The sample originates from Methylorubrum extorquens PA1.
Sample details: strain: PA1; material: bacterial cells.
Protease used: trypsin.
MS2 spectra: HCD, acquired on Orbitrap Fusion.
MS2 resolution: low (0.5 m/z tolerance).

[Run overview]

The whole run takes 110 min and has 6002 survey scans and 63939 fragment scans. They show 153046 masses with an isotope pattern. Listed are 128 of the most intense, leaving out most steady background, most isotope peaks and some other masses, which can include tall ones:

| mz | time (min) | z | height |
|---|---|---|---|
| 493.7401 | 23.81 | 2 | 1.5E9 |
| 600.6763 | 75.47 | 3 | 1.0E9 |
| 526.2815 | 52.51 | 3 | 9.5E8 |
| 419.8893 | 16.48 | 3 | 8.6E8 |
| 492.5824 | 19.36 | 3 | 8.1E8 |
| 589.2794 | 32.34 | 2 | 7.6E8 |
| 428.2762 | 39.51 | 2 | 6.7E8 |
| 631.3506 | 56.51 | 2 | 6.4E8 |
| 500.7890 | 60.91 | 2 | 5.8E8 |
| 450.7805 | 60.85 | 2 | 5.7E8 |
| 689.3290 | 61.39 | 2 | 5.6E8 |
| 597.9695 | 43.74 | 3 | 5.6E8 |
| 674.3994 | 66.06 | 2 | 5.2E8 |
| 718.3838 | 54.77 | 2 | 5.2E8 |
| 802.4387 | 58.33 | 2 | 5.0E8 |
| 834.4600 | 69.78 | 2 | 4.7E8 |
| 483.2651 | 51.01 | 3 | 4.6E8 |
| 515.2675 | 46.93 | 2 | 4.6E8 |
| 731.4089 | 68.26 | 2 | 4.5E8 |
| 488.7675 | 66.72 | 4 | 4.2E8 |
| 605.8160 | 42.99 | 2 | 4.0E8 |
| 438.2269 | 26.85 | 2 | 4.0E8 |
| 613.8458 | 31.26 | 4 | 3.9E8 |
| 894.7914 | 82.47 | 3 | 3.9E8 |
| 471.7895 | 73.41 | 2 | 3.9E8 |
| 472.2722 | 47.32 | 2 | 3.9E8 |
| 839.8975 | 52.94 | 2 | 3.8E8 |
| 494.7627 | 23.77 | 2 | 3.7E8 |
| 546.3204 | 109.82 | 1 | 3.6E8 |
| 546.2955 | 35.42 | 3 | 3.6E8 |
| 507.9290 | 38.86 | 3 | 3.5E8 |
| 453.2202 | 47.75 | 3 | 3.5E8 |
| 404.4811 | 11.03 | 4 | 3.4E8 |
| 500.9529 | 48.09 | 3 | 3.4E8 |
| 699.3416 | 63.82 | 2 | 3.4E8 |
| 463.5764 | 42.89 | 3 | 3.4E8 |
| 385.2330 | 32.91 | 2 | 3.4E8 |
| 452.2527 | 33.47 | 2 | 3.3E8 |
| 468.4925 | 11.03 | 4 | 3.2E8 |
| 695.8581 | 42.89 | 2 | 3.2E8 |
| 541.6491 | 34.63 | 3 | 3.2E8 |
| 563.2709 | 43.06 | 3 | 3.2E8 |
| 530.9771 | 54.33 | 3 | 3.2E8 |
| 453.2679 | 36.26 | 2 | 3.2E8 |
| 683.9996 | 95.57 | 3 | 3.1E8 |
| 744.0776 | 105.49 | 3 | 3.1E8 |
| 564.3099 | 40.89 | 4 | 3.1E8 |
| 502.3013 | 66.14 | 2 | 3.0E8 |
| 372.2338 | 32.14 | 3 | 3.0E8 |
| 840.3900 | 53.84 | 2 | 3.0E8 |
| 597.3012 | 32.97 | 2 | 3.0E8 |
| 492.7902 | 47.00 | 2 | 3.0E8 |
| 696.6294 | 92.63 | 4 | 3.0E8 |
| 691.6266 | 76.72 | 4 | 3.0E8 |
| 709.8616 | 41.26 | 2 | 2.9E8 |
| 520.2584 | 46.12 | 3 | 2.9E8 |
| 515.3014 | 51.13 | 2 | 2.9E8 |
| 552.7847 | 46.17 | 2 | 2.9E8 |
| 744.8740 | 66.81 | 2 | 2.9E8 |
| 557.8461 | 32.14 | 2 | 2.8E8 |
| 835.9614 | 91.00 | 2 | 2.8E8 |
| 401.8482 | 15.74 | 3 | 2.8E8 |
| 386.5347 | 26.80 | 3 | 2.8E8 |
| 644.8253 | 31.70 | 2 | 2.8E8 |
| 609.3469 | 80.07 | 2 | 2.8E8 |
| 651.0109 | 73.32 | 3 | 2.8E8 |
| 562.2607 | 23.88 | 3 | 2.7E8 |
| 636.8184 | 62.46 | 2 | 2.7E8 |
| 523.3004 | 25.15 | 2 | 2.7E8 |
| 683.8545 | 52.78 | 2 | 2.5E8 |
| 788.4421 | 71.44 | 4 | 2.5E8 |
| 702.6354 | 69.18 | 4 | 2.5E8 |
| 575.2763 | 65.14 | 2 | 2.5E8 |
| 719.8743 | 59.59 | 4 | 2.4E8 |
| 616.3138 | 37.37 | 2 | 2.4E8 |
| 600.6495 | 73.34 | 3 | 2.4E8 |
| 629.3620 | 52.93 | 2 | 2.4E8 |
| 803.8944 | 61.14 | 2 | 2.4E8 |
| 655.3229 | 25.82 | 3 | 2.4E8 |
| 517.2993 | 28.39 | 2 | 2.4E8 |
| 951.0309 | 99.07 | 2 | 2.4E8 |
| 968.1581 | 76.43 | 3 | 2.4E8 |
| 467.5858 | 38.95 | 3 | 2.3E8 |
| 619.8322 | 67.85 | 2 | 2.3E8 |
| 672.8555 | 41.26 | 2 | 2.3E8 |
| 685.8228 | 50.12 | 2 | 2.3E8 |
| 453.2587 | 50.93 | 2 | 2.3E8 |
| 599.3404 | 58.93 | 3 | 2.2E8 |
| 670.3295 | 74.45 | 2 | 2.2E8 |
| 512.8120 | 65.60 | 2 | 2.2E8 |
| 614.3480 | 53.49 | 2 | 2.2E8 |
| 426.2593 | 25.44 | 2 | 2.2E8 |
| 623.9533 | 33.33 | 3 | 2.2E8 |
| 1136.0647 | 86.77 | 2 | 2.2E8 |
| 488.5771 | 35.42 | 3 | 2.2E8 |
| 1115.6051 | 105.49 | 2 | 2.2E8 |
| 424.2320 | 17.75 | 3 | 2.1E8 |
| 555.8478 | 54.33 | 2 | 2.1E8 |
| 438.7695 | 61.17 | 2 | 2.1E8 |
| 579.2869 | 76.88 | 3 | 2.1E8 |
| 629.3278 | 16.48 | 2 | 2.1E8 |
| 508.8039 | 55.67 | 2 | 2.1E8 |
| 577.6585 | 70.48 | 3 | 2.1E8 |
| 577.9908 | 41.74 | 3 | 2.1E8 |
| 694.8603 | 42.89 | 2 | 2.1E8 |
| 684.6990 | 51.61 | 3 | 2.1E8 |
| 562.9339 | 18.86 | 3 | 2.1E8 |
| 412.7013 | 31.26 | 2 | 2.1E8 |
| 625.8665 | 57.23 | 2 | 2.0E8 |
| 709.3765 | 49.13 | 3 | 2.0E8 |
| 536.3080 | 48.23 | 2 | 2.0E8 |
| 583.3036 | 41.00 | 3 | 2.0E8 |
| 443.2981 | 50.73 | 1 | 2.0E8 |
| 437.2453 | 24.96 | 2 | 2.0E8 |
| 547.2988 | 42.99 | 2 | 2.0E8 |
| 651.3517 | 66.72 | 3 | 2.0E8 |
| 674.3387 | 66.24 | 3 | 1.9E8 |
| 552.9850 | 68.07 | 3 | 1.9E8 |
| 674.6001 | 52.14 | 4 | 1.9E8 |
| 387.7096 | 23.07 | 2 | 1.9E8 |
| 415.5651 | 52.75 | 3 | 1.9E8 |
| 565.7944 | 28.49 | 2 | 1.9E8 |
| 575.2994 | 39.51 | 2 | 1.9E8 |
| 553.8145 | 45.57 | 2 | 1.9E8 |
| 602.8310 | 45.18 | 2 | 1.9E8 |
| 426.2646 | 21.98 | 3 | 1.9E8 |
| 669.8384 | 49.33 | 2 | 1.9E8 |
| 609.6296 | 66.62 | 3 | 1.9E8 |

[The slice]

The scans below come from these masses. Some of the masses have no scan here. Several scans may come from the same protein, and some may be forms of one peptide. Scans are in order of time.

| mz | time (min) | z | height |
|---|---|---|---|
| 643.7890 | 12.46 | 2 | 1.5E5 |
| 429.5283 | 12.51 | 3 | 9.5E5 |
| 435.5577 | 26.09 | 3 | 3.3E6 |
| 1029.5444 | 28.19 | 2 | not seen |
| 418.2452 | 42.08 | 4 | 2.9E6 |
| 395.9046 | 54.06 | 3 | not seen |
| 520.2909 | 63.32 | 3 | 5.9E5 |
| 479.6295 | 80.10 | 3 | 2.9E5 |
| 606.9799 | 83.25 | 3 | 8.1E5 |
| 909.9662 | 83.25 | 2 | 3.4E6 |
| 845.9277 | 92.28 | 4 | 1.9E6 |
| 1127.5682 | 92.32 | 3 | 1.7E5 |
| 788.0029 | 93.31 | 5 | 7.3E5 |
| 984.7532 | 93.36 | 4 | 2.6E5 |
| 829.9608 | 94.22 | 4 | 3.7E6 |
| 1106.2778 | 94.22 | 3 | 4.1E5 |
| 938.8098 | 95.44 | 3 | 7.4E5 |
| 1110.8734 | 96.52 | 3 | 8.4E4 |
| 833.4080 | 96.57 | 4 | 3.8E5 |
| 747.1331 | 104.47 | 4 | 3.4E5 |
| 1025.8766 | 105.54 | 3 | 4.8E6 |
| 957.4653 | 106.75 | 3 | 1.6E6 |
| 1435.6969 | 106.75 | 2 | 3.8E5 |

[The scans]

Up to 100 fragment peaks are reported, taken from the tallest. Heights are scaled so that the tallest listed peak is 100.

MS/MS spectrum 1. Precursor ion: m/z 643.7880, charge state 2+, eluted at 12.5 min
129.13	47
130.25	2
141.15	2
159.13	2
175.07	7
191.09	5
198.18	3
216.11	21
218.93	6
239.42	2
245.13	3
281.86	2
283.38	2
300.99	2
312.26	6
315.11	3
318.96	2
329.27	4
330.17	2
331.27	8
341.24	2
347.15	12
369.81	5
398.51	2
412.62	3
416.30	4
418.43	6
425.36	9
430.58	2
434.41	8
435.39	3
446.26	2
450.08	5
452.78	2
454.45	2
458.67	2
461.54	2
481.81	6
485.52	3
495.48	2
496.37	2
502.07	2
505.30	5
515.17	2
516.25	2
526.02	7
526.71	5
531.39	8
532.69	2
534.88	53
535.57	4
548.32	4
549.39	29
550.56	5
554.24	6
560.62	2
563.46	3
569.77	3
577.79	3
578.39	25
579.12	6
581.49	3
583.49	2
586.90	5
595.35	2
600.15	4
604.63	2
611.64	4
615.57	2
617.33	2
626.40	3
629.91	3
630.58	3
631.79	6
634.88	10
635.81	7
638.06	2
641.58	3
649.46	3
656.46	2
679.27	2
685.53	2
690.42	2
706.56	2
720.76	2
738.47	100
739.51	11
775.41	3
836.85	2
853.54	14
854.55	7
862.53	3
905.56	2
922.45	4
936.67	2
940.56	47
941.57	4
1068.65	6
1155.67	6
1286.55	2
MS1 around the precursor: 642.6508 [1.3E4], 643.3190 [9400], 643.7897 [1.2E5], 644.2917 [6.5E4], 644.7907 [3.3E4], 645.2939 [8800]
Annotated peaks: 425.36 y3; 738.47 y6; 369.81 y6 2+; 853.54 y7; 940.56 y8; 1068.65 y9; 534.88 y9 2+; 1155.67 y10; 578.39 y10 2+; 347.15 b3; 434.41 b4; 549.39 b5; 862.53 b8; 922.45 y8-H2O; 329.27 b3-H2O; 416.30 b4-H2O; 531.39 b5-H2O; 634.88 precursor-H2O 2+; 435.39 b4 iso1; 550.56 b5 iso1; 739.51 y6 iso1; 854.55 y7 iso1; 941.57 y8 iso1
Putative peptide: MSKSDPSEYSR (99%)
Source protein: Tryptophan--tRNA ligase (trpS, B7KZ02, Methylorubrum extorquens)

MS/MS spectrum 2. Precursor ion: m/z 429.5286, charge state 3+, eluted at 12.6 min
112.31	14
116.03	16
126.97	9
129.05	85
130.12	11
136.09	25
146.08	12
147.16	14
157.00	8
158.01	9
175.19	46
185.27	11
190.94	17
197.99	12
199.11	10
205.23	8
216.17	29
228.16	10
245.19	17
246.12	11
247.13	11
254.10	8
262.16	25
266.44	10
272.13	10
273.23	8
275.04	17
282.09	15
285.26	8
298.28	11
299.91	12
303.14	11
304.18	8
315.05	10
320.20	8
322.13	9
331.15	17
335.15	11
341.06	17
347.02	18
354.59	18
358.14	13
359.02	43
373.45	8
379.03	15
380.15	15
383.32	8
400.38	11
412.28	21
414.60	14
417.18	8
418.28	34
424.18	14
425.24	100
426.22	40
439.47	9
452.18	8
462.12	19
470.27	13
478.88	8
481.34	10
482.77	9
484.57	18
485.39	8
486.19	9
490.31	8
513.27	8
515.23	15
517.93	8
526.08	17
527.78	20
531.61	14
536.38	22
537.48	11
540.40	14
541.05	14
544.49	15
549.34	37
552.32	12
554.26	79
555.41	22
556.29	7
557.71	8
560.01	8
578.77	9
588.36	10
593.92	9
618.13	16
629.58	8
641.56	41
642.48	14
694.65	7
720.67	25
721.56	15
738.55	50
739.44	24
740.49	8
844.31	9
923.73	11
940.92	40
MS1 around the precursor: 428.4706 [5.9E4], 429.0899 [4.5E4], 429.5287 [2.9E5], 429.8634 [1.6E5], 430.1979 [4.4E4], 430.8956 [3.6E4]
Same neutral mass as scan 1, at another charge and at about the same time. Shared peaks include scan 1's b5, y3 and y6.
Annotated peaks: 175.19 y1; 262.16 y2; 425.24 y3; 554.26 y4; 641.56 y5; 738.55 y6; 549.34 b5; 513.27 b9 2+; 136.09 immonium Y; 426.22 y3 iso1; 555.41 y4 iso1; 642.48 y5 iso1; 739.44 y6 iso1
Putative peptide: MSKSDPSEYSR (99%)
Source protein: Tryptophan--tRNA ligase (trpS, B7KZ02, Methylorubrum extorquens)

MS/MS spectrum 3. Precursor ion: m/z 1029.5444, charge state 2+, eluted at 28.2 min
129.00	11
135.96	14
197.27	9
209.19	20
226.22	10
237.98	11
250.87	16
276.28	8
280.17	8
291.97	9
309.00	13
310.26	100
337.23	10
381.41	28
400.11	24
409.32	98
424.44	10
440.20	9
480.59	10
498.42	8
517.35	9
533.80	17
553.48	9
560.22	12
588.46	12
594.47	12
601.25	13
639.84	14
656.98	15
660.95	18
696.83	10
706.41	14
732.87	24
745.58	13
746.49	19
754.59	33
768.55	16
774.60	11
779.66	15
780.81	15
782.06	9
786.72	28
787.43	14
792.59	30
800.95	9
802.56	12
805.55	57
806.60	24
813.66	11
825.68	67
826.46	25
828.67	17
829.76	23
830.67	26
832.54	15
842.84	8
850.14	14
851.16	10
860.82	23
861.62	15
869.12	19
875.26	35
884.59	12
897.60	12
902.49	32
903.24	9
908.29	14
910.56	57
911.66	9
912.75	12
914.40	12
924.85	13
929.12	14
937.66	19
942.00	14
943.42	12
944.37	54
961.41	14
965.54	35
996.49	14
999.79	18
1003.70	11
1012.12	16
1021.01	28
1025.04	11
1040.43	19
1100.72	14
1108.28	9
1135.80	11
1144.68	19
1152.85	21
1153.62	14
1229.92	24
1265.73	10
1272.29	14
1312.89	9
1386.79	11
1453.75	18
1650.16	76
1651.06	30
Annotated peaks: 276.28 y2; 768.55 y6; 1152.85 y9; 1453.75 y12; 1650.16 y14; 825.68 y14 2+; 875.26 y15 2+; 310.26 b3; 409.32 b4; 1144.68 b11-H2O; 381.41 a4; 1651.06 y14 iso1
Putative peptide: ATHVPVGEDQKQHLELTR (95%)
Source protein: Tryptophan--tRNA ligase (trpS, B7KZ02, Methylorubrum extorquens)

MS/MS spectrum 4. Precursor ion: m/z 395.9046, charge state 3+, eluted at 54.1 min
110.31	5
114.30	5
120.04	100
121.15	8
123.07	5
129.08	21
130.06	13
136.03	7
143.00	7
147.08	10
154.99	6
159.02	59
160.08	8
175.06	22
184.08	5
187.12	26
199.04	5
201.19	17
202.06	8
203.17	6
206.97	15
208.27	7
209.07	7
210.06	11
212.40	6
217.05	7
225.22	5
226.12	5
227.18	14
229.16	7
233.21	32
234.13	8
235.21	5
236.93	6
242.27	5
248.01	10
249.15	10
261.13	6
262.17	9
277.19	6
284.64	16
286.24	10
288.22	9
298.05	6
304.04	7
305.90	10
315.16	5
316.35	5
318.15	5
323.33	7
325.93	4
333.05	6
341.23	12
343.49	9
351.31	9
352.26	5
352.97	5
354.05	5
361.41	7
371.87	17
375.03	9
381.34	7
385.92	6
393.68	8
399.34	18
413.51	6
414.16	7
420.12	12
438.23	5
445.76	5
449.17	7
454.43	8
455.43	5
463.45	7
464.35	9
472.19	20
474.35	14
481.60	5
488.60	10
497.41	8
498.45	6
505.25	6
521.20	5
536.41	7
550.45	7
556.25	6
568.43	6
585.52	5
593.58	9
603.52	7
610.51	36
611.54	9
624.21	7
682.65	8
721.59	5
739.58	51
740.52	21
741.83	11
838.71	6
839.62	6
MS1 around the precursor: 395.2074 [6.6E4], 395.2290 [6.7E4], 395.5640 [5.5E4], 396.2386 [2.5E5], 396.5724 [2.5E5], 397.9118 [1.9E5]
Annotated peaks: 147.08 y1; 341.23 y3; 497.41 y4; 610.51 y5; 305.90 y5 2+; 739.58 y6; 420.12 y7 2+; 261.13 b2; 472.19 b8 2+; 129.08 y1-H2O; 227.18 y2-NH3; 233.21 a2; 120.04 immonium F; 611.54 y5 iso1; 740.52 y6 iso1
Putative peptide: LFSVELRPPK (99%)
Source protein: Invasion associated locus B family protein (KEC54_16965, A0AAX3WC45, Methylorubrum extorquens)

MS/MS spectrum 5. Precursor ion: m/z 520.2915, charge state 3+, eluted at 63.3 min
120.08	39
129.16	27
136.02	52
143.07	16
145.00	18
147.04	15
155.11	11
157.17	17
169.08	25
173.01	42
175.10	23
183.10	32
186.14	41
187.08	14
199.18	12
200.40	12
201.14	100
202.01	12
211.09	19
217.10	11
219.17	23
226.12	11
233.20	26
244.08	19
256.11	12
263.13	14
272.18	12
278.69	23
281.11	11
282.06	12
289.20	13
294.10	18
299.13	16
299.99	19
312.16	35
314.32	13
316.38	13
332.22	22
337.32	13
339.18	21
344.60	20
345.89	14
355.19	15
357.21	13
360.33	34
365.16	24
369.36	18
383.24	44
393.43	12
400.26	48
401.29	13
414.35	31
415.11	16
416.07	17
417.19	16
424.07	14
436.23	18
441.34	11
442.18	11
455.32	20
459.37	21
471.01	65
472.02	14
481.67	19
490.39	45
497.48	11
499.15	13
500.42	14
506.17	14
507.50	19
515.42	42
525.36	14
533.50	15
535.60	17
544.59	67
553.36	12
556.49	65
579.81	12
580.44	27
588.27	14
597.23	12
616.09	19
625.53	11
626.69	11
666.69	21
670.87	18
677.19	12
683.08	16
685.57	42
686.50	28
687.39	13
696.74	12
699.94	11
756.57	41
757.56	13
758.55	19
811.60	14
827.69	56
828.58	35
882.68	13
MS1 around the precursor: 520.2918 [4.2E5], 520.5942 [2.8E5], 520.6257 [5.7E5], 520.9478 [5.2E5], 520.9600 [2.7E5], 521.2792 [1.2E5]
Annotated peaks: 175.10 y1; 400.26 y3; 515.42 y4; 685.57 y6; 756.57 y7; 827.69 y8; 414.35 y8 2+; 471.01 y9 2+; 544.59 y10 2+; 201.14 a2; 120.08 immonium F; 757.56 y7 iso1; 828.58 y8 iso1
Putative peptide: EVTAAFLAAGIDPKR (99%)
Source protein: Tryptophan--tRNA ligase (trpS, B7KZ02, Methylorubrum extorquens)

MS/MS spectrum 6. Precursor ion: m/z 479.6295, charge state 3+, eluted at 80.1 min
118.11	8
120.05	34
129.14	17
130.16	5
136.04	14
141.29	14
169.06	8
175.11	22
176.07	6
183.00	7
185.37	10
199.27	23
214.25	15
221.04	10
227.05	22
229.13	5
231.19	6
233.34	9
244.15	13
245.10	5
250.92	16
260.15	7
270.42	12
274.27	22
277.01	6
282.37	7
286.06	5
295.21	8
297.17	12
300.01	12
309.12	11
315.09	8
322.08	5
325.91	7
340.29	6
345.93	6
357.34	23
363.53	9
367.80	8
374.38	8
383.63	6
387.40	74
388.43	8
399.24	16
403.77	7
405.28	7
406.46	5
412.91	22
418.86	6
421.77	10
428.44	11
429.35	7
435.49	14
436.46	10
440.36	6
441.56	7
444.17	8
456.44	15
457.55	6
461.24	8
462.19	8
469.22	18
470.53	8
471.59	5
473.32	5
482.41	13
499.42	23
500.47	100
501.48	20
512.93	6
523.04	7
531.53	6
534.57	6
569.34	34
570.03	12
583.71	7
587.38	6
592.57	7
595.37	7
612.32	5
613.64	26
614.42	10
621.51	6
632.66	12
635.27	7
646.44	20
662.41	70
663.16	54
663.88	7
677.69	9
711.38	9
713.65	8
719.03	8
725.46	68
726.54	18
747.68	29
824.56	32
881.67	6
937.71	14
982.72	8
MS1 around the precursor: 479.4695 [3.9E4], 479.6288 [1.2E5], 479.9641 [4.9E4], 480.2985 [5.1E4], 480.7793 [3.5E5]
Annotated peaks: 175.11 y1; 274.27 y2; 387.40 y3; 500.47 y4; 250.92 y4 2+; 613.64 y5; 569.34 y10 2+; 662.41 y11 2+; 456.44 b3; 725.46 b6; 363.53 b6 2+; 824.56 b7; 412.91 b7 2+; 937.71 b8; 428.44 a3; 482.41 y4-H2O or y9-H2O 2+; 388.43 y3 iso1; 457.55 b3 iso1; 501.48 y4 iso1; 726.54 b6 iso1
Putative peptide: IWRPGDVLILVR (99%)
Source protein: DNA 3'-5' helicase (TK0001_0885, A0A2N9AJF0, Methylorubrum extorquens)

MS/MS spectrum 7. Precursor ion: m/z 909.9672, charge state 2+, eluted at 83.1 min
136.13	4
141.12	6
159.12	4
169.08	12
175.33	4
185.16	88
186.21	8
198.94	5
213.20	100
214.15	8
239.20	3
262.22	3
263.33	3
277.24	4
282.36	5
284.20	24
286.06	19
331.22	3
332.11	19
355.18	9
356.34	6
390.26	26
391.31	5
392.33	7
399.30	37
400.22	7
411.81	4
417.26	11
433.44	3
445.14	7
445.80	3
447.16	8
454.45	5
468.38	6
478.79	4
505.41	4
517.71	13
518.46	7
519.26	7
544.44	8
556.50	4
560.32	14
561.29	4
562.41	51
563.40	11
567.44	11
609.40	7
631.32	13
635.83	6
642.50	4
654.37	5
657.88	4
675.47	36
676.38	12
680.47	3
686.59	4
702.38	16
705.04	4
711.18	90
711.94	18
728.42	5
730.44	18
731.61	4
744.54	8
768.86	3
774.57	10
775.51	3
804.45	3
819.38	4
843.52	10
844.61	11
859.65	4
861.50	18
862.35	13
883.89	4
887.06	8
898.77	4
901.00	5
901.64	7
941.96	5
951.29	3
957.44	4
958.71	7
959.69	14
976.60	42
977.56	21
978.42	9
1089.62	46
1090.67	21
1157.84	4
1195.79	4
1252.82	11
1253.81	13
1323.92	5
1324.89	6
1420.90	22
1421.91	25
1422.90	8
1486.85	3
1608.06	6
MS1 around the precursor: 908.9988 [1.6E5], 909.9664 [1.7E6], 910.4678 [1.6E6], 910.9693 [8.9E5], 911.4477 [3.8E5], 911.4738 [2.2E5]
Annotated peaks: 175.33 y1; 262.22 y2; 390.26 y4; 505.41 y5; 562.41 y6; 675.47 y7; 774.57 y8; 861.50 y9; 976.60 y10; 1089.62 y11; 1252.82 y12; 1420.90 y14; 711.18 y14 2+; 213.20 b2; 284.20 b3; 399.30 b4; 567.44 b6; 730.44 b7; 843.52 b8; 1486.85 b15; 185.16 a2; 468.38 a5; 844.61 y17-H2O 2+ or y9-NH3; 901.00 precursor-H2O 2+; 136.13 immonium Y; 391.31 y4 iso1; 400.22 b4 iso1; 563.40 y6 iso1; 676.38 y7 iso1; 731.61 b7 iso1; 775.51 y8 iso1; 977.56 y10 iso1; 1090.67 y11 iso1
Putative peptide: LVADPAYIDSVLGDGASR (99%)
Source protein: Tryptophan--tRNA ligase (trpS, B7KZ02, Methylorubrum extorquens)

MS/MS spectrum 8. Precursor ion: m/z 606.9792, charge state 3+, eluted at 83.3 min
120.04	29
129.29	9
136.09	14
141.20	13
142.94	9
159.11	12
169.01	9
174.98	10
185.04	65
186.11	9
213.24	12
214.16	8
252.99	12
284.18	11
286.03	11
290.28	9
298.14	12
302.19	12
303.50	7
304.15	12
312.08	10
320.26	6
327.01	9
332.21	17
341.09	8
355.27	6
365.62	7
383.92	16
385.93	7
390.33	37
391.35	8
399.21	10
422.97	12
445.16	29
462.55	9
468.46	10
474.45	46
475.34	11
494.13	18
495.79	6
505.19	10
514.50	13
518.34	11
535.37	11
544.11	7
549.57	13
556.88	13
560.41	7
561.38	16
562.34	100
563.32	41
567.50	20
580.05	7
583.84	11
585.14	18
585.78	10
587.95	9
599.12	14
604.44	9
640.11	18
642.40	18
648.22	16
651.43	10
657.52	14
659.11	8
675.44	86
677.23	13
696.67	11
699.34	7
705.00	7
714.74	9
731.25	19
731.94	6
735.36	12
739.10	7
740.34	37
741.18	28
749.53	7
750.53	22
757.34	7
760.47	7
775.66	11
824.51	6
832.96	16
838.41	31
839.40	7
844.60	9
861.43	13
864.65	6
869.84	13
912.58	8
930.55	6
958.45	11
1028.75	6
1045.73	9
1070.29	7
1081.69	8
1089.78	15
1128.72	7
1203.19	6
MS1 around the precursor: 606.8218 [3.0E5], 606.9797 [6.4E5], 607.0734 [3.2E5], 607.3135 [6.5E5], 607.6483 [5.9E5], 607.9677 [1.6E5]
Same neutral mass as scan 7, at another charge and at about the same time. The peaks in common include scan 7's b2, b6, y4, y5, y6, y7 and y11.
Annotated peaks: 390.33 y4; 505.19 y5; 562.34 y6; 675.44 y7; 1089.78 y11; 213.24 b2; 567.50 b6; 1045.73 b10; 514.50 b10-H2O 2+; 136.09 immonium Y; 391.35 y4 iso1; 563.32 y6 iso1
Putative peptide: LVADPAYIDSVLGDGASR (99%)
Source protein: Tryptophan--tRNA ligase (trpS, B7KZ02, Methylorubrum extorquens)

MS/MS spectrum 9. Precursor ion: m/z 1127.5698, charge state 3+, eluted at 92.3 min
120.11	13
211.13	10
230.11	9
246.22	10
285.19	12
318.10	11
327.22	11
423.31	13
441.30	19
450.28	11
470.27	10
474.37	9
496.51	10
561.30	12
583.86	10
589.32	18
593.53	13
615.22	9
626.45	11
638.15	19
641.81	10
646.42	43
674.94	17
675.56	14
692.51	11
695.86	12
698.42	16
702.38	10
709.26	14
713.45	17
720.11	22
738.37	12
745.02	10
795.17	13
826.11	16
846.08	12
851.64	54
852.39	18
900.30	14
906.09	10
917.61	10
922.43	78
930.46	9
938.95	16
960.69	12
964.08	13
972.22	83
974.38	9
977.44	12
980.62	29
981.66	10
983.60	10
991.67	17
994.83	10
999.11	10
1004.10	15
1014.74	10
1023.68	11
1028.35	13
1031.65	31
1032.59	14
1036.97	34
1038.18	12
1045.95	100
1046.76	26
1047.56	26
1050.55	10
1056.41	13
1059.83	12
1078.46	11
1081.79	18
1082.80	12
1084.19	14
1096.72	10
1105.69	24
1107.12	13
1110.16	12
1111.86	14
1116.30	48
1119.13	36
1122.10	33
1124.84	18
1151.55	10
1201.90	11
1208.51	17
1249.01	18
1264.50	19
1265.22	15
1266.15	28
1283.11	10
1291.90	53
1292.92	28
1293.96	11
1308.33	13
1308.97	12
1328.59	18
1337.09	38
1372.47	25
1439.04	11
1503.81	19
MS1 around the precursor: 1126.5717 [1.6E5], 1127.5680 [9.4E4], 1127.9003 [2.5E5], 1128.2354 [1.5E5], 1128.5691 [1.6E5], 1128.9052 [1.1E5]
Annotated peaks: 246.22 y2; 851.64 y9; 980.62 y10; 1081.79 y11; 1291.90 y13; 646.42 y13 2+; 1439.04 y14; 922.43 y17 2+; 1047.56 y20 2+; 1116.30 y21 2+; 1151.55 y22 2+; 1208.51 y23 2+; 1308.33 y25 2+; 1337.09 y26 2+; 1372.47 y27 2+; 709.26 b6; 972.22 b18 2+; 1036.97 b19-H2O 2+ or b19-NH3 2+; 1045.95 b19 2+ or b30 3+; 120.11 immonium F; 981.66 y10 iso1; 1082.80 y11 iso1; 1292.92 y13 iso1
Putative peptide: FNNDFAGSILAHGHGEQFFPITEPLIGGPAAR (99%)
Source protein: Tryptophan--tRNA ligase (trpS, B7KZ02, Methylorubrum extorquens)

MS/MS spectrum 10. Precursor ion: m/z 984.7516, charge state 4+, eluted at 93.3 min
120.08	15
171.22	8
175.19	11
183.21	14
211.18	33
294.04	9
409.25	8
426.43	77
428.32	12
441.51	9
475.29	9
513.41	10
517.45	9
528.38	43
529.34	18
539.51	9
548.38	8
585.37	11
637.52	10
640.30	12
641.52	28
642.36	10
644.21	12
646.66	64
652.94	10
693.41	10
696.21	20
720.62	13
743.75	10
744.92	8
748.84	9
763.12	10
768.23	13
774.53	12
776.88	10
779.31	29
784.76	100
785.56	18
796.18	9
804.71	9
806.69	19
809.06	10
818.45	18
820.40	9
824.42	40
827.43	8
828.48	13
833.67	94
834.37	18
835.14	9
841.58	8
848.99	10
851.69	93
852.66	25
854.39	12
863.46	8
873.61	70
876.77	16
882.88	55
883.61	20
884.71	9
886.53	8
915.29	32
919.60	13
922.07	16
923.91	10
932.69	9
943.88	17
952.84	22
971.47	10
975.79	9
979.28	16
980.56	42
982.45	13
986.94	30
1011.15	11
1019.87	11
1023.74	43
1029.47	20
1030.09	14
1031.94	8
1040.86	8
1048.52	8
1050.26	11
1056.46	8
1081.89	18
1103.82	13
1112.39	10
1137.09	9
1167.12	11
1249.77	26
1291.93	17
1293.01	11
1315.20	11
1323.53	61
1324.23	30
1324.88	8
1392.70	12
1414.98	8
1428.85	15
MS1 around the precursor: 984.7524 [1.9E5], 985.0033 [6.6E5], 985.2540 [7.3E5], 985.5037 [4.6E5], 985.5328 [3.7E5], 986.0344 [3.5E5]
Against scan 9, the neutral mass is about 555.29 Da heavier. The peaks in common include that scan's y9, y11, y13 and y13 2+. Moved by the same mass, divided by the ion's charge: scan 9's b18 2+ to 1249.77 (b23 2+ here).
Annotated peaks: 175.19 y1; 528.38 y6; 641.52 y7; 851.69 y9; 426.43 y9 2+; 1081.89 y11; 1291.93 y13; 646.66 y13 2+; 1040.86 y30 3+; 428.32 b4; 1112.39 b21 2+; 784.76 b22 3+; 1249.77 b23 2+; 1323.53 b24 2+; 882.88 b24 3+; 211.18 b2-H2O; 833.67 b23 3+ or y9-H2O; 922.07 b17 2+ or y17 2+; 1029.47 b9-NH3 or b28 3+; 120.08 immonium F; 529.34 y6 iso1; 642.36 y7 iso1; 852.66 y9 iso1; 1293.01 y13 iso1
Putative peptide: DIAQKFNNDFAGSILAHGHGEQFFPITEPLIGGPAAR (90%)
Source protein: Tryptophan--tRNA ligase (trpS, B7KZ02, Methylorubrum extorquens)

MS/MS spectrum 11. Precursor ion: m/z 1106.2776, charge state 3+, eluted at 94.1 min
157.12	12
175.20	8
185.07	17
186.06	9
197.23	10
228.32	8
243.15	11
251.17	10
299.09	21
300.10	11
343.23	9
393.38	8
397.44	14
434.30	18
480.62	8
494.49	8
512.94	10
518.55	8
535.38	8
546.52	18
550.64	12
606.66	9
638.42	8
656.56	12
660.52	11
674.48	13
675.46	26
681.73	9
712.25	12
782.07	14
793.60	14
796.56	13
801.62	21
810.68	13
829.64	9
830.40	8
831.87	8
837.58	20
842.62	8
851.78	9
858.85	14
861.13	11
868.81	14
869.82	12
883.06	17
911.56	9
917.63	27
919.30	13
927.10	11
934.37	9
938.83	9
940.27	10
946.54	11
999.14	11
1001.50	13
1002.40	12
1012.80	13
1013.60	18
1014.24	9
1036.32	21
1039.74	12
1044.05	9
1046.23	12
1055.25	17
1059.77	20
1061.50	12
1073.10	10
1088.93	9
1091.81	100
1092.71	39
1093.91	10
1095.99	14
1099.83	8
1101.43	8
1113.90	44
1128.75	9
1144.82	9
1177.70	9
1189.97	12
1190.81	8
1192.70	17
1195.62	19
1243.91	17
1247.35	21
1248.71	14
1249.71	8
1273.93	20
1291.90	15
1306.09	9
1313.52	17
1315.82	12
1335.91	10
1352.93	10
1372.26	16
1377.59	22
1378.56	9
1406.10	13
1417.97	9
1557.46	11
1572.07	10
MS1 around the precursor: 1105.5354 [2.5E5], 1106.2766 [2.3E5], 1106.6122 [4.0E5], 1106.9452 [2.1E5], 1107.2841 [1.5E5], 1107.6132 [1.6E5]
Annotated peaks: 175.20 y1; 393.38 y3; 535.38 y5; 606.66 y6; 810.68 y8; 1091.81 y11; 1291.90 y13; 858.85 y17 2+; 1128.75 y22 2+; 674.48 b7; 1113.90 b22 2+; 1572.07 b32 2+; 228.32 y2-H2O; 343.23 b4-H2O; 656.56 b7-H2O; 1092.71 y11 iso1
Putative peptide: TATSLTVSATKPDAKEPTIITVPLAGFAAAFAR (90%)
Source protein: Invasion associated locus B family protein (KEC54_16965, A0AAX3WC45, Methylorubrum extorquens)

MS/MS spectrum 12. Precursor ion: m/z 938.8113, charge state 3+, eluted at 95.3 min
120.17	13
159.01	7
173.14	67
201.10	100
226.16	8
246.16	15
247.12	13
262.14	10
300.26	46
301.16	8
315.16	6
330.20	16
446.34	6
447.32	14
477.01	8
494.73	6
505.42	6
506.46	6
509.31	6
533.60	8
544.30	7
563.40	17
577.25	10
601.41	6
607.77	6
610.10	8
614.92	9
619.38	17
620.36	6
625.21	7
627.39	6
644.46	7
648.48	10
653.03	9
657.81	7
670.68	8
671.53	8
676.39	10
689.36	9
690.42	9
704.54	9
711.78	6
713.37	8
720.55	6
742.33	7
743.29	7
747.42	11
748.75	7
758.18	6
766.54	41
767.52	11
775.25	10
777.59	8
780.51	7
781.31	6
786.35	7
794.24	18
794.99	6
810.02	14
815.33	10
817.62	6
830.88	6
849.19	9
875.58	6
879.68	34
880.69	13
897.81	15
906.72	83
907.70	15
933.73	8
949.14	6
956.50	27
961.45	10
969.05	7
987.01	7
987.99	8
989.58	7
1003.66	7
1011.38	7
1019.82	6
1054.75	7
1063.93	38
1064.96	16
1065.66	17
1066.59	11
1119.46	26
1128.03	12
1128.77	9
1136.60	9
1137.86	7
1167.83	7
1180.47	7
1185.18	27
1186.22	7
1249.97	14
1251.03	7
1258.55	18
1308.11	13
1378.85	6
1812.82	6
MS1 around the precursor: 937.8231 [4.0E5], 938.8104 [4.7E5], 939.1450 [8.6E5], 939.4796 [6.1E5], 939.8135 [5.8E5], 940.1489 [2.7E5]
Annotated peaks: 246.16 y2; 505.42 y4; 619.38 y5; 766.54 y6; 879.68 y7; 1065.66 y8; 1136.60 y9; 1378.85 y11; 794.24 y13 2+; 906.72 y15 2+; 1063.93 y18 2+; 1128.03 y19 2+; 1258.55 y21 2+; 1308.11 y22 2+; 201.10 b2; 300.26 b3; 447.32 b4; 689.36 b6; 1003.66 b9; 614.92 b11 2+; 875.58 b16 2+; 601.41 y5-H2O; 849.19 y14-H2O 2+; 1054.75 y18-H2O 2+; 544.30 b5-NH3; 173.14 a2; 1249.97 y10 or y21-NH3 2+; 120.17 immonium F; 159.01 immonium W; 620.36 y5 iso1; 767.52 y6 iso1; 880.69 y7 iso1; 1066.59 y8 iso1
Putative peptide: SIVFNQSQVPQHAELAWIFNC[Carbamidomethyl]VAR (99%)
Source protein: Tryptophan--tRNA ligase (trpS, B7KZ02, Methylorubrum extorquens)

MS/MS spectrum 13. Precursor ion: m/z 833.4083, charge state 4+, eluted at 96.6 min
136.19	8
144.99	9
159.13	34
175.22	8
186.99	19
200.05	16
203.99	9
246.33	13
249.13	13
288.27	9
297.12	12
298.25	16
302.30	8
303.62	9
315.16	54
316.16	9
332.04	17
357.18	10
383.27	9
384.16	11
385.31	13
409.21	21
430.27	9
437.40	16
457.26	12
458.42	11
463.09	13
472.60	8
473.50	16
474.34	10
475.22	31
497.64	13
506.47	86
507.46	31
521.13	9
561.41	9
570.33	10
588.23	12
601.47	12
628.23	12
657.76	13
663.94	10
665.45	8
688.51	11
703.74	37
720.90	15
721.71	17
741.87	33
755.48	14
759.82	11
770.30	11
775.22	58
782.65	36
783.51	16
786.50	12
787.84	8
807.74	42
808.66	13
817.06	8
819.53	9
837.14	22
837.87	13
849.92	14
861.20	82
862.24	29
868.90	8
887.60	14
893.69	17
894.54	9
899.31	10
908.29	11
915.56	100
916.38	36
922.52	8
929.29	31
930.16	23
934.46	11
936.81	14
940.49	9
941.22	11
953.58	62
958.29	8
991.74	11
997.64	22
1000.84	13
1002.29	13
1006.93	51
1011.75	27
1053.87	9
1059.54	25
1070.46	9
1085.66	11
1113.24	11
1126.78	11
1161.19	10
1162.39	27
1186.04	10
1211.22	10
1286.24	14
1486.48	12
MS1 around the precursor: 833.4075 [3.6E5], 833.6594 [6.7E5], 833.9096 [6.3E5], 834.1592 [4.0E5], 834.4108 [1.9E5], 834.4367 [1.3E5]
Annotated peaks: 175.22 y1; 288.27 y2; 473.50 y4; 601.47 y5; 1011.75 y9; 506.47 y9 2+; 1126.78 y10; 786.50 y13 2+; 837.14 y14 2+; 893.69 y15 2+; 929.29 y16 2+; 997.64 y17 2+; 665.45 y17 3+; 741.87 y19 3+; 807.74 y21 3+; 861.20 y22 3+; 915.56 y23 3+; 186.99 b2; 315.16 b3; 475.22 b4; 588.23 b5; 953.58 b24 3+; 297.12 b3-H2O; 457.26 b4-H2O; 570.33 b5-H2O; 136.19 immonium Y; 159.13 immonium W
Putative peptide: DAQC[Carbamidomethyl]LYC[Carbamidomethyl]VVDLHAITMWQDPEALKGQIR (99%)
Source protein: Tryptophan--tRNA ligase (trpS, B7KZ02, Methylorubrum extorquens)

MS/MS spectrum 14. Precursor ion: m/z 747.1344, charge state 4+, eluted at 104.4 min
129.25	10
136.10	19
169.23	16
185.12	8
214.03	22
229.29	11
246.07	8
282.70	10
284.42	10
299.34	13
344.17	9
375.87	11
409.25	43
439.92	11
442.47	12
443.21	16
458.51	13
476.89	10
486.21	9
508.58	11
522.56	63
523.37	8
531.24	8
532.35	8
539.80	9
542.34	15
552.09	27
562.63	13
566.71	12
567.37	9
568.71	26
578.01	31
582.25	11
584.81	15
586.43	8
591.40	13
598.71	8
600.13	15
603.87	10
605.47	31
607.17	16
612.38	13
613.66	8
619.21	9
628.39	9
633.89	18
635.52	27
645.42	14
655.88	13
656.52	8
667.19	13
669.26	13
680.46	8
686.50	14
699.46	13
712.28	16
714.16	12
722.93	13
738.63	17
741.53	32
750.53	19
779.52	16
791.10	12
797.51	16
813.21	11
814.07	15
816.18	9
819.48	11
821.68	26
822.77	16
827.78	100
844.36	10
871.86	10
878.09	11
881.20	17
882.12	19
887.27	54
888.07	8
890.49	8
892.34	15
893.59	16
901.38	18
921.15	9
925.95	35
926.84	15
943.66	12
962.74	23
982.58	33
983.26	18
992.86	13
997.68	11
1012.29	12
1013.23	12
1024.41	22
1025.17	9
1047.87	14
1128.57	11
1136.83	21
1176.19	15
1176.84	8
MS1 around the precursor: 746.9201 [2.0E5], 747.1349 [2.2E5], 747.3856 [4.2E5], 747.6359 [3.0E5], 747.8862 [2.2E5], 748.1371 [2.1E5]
Annotated peaks: 409.25 y3; 522.56 y4; 635.52 y5; 750.53 y6; 821.68 y7; 1136.83 y10; 887.27 y15 2+; 129.25 b2; 607.17 b12 2+; 827.78 b15 2+; 925.95 b17 2+; 1047.87 b19 2+; 1176.19 b22 2+; 229.29 a3; 136.10 immonium Y; 523.37 y4 iso1; 822.77 y7 iso1
Putative peptide: AGKDRENASIGLYDYPVLMAADILAYR (99%)
Source protein: Tryptophan--tRNA ligase (trpS, B7KZ02, Methylorubrum extorquens)

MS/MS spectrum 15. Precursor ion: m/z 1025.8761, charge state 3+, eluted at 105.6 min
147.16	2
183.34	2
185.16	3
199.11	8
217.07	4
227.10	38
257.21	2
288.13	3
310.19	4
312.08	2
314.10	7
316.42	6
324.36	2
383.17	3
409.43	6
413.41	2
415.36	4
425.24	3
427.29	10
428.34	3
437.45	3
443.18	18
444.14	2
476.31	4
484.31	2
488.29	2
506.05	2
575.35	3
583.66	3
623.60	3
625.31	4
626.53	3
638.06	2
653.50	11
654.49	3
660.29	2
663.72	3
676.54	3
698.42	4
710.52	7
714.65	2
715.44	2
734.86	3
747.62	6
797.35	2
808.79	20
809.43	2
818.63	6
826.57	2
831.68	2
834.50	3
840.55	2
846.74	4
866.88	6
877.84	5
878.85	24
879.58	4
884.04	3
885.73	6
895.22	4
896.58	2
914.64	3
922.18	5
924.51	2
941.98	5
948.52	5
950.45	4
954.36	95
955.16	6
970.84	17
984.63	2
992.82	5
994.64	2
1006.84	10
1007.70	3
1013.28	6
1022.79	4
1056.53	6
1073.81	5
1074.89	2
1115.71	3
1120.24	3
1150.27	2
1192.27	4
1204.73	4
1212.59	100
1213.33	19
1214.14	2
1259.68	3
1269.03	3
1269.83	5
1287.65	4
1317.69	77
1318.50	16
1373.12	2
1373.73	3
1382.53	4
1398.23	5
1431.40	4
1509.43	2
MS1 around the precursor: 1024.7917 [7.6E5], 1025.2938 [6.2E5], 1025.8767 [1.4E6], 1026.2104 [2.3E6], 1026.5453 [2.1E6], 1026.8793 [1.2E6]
Annotated peaks: 288.13 y2; 747.62 y7; 1073.81 y10; 885.73 y17 2+; 970.84 y19 2+; 1120.24 y22 2+; 1212.59 y24 2+; 808.79 y24 3+; 1317.69 y26 2+; 878.85 y26 3+; 217.07 b2; 314.10 b3; 443.18 b4; 653.50 b6; 1115.71 b22 2+; 199.11 b2-H2O; 425.24 b4-H2O; 444.14 b4 iso1; 654.49 b6 iso1; 1074.89 y10 iso1
Putative peptide: TDPEPLPSEVAGLAGRPEADNLVGIFAALR (90%)
Source protein: Tryptophan--tRNA ligase (trpS, B7KZ02, Methylorubrum extorquens)

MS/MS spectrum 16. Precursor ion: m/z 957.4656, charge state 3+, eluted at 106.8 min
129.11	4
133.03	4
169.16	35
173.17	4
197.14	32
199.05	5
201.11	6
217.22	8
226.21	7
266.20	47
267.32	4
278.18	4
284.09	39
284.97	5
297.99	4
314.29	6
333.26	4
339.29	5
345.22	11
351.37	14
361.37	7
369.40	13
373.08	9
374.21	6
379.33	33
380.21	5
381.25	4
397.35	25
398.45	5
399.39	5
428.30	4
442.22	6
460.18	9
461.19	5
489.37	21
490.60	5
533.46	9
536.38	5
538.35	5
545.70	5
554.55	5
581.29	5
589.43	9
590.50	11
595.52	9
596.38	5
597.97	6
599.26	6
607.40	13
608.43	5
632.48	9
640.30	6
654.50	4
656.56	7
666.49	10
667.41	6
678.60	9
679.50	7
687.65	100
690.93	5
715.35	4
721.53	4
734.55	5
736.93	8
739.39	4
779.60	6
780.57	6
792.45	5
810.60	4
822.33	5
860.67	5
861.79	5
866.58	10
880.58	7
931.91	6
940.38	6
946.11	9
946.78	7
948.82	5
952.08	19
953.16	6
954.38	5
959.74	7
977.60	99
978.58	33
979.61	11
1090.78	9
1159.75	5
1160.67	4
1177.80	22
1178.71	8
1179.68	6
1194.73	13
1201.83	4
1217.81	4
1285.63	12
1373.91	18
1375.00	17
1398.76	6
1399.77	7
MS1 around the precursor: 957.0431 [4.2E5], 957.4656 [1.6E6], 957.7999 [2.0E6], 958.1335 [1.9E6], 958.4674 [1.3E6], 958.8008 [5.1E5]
Annotated peaks: 379.33 y3; 595.52 y5; 666.49 y6; 779.60 y7; 880.58 y8; 977.60 y9; 489.37 y9 2+; 1090.78 y10; 1177.80 y11; 1373.91 y13; 687.65 y13 2+; 129.11 b2; 226.21 b3; 607.40 b6; 866.58 b8; 1285.63 b12; 1398.76 b13; 361.37 y3-H2O; 1159.75 y11-H2O; 678.60 y13-H2O 2+; 589.43 b6-H2O or y11 2+; 380.21 y3 iso1; 608.43 b6 iso1; 978.58 y9 iso1; 1160.67 y11-H2O iso1; 1178.71 y11 iso1; 1375.00 y13 iso1
Putative peptide: GAPFSFC[Carbamidomethyl]VSDGC[Carbamidomethyl]LVPVSLPTLATDTMK (99%)
Source protein: Invasion associated locus B family protein (KEC54_16965, A0AAX3WC45, Methylorubrum extorquens)

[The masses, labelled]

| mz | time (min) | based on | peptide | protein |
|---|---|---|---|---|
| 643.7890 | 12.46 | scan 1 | MSKSDPSEYSR | trpS |
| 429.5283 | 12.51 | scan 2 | MSKSDPSEYSR | trpS |
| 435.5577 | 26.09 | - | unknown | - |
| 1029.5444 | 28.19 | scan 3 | ATHVPVGEDQKQHLELTR | trpS |
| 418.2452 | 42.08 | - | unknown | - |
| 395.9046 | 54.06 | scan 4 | LFSVELRPPK | Invasion associated locus B family protein (A0AAX3WC45) |
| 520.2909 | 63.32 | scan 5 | EVTAAFLAAGIDPKR | trpS |
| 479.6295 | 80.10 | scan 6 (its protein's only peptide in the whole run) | IWRPGDVLILVR | DNA 3'-5' helicase (A0A2N9AJF0) (rests on one peptide) |
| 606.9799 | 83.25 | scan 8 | LVADPAYIDSVLGDGASR | trpS |
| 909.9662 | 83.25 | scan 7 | LVADPAYIDSVLGDGASR | trpS |
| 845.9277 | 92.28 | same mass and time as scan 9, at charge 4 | FNNDFAGSILAHGHGEQFFPITEPLIGGPAAR | trpS |
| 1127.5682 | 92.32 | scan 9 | FNNDFAGSILAHGHGEQFFPITEPLIGGPAAR | trpS |
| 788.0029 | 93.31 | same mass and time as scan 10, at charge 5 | DIAQKFNNDFAGSILAHGHGEQFFPITEPLIGGPAAR | trpS |
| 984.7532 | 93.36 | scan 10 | DIAQKFNNDFAGSILAHGHGEQFFPITEPLIGGPAAR | trpS |
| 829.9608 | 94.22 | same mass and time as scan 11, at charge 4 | TATSLTVSATKPDAKEPTIITVPLAGFAAAFAR | Invasion associated locus B family protein (A0AAX3WC45) |
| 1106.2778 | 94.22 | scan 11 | TATSLTVSATKPDAKEPTIITVPLAGFAAAFAR | Invasion associated locus B family protein (A0AAX3WC45) |
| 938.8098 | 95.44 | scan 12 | SIVFNQSQVPQHAELAWIFNC[Carbamidomethyl]VAR | trpS |
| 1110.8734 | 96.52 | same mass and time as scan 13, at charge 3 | DAQC[Carbamidomethyl]LYC[Carbamidomethyl]VVDLHAITMWQDPEALKGQIR | trpS |
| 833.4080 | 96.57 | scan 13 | DAQC[Carbamidomethyl]LYC[Carbamidomethyl]VVDLHAITMWQDPEALKGQIR | trpS |
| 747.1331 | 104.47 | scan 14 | AGKDRENASIGLYDYPVLMAADILAYR | trpS |
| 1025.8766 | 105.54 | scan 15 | TDPEPLPSEVAGLAGRPEADNLVGIFAALR | trpS |
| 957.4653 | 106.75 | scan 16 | GAPFSFC[Carbamidomethyl]VSDGC[Carbamidomethyl]LVPVSLPTLATDTMK | Invasion associated locus B family protein (A0AAX3WC45) |
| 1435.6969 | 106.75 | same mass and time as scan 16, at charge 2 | GAPFSFC[Carbamidomethyl]VSDGC[Carbamidomethyl]LVPVSLPTLATDTMK | Invasion associated locus B family protein (A0AAX3WC45) |

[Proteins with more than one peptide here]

- Scans 1, 2, 3, 5, 7, 8, 9, 10, 12, 13, 14 and 15: 10 peptides of Tryptophan--tRNA ligase (trpS, B7KZ02, Methylorubrum extorquens). These scans cover residues 37-103, 117-198, 209-219, 238-267 and 308-325 of its 353 residues.
- Scans 4, 11 and 16: 3 peptides of Invasion associated locus B family protein (KEC54_16965, A0AAX3WC45, Methylorubrum extorquens). These scans cover residues 123-132 and 164-223 of its 229 residues.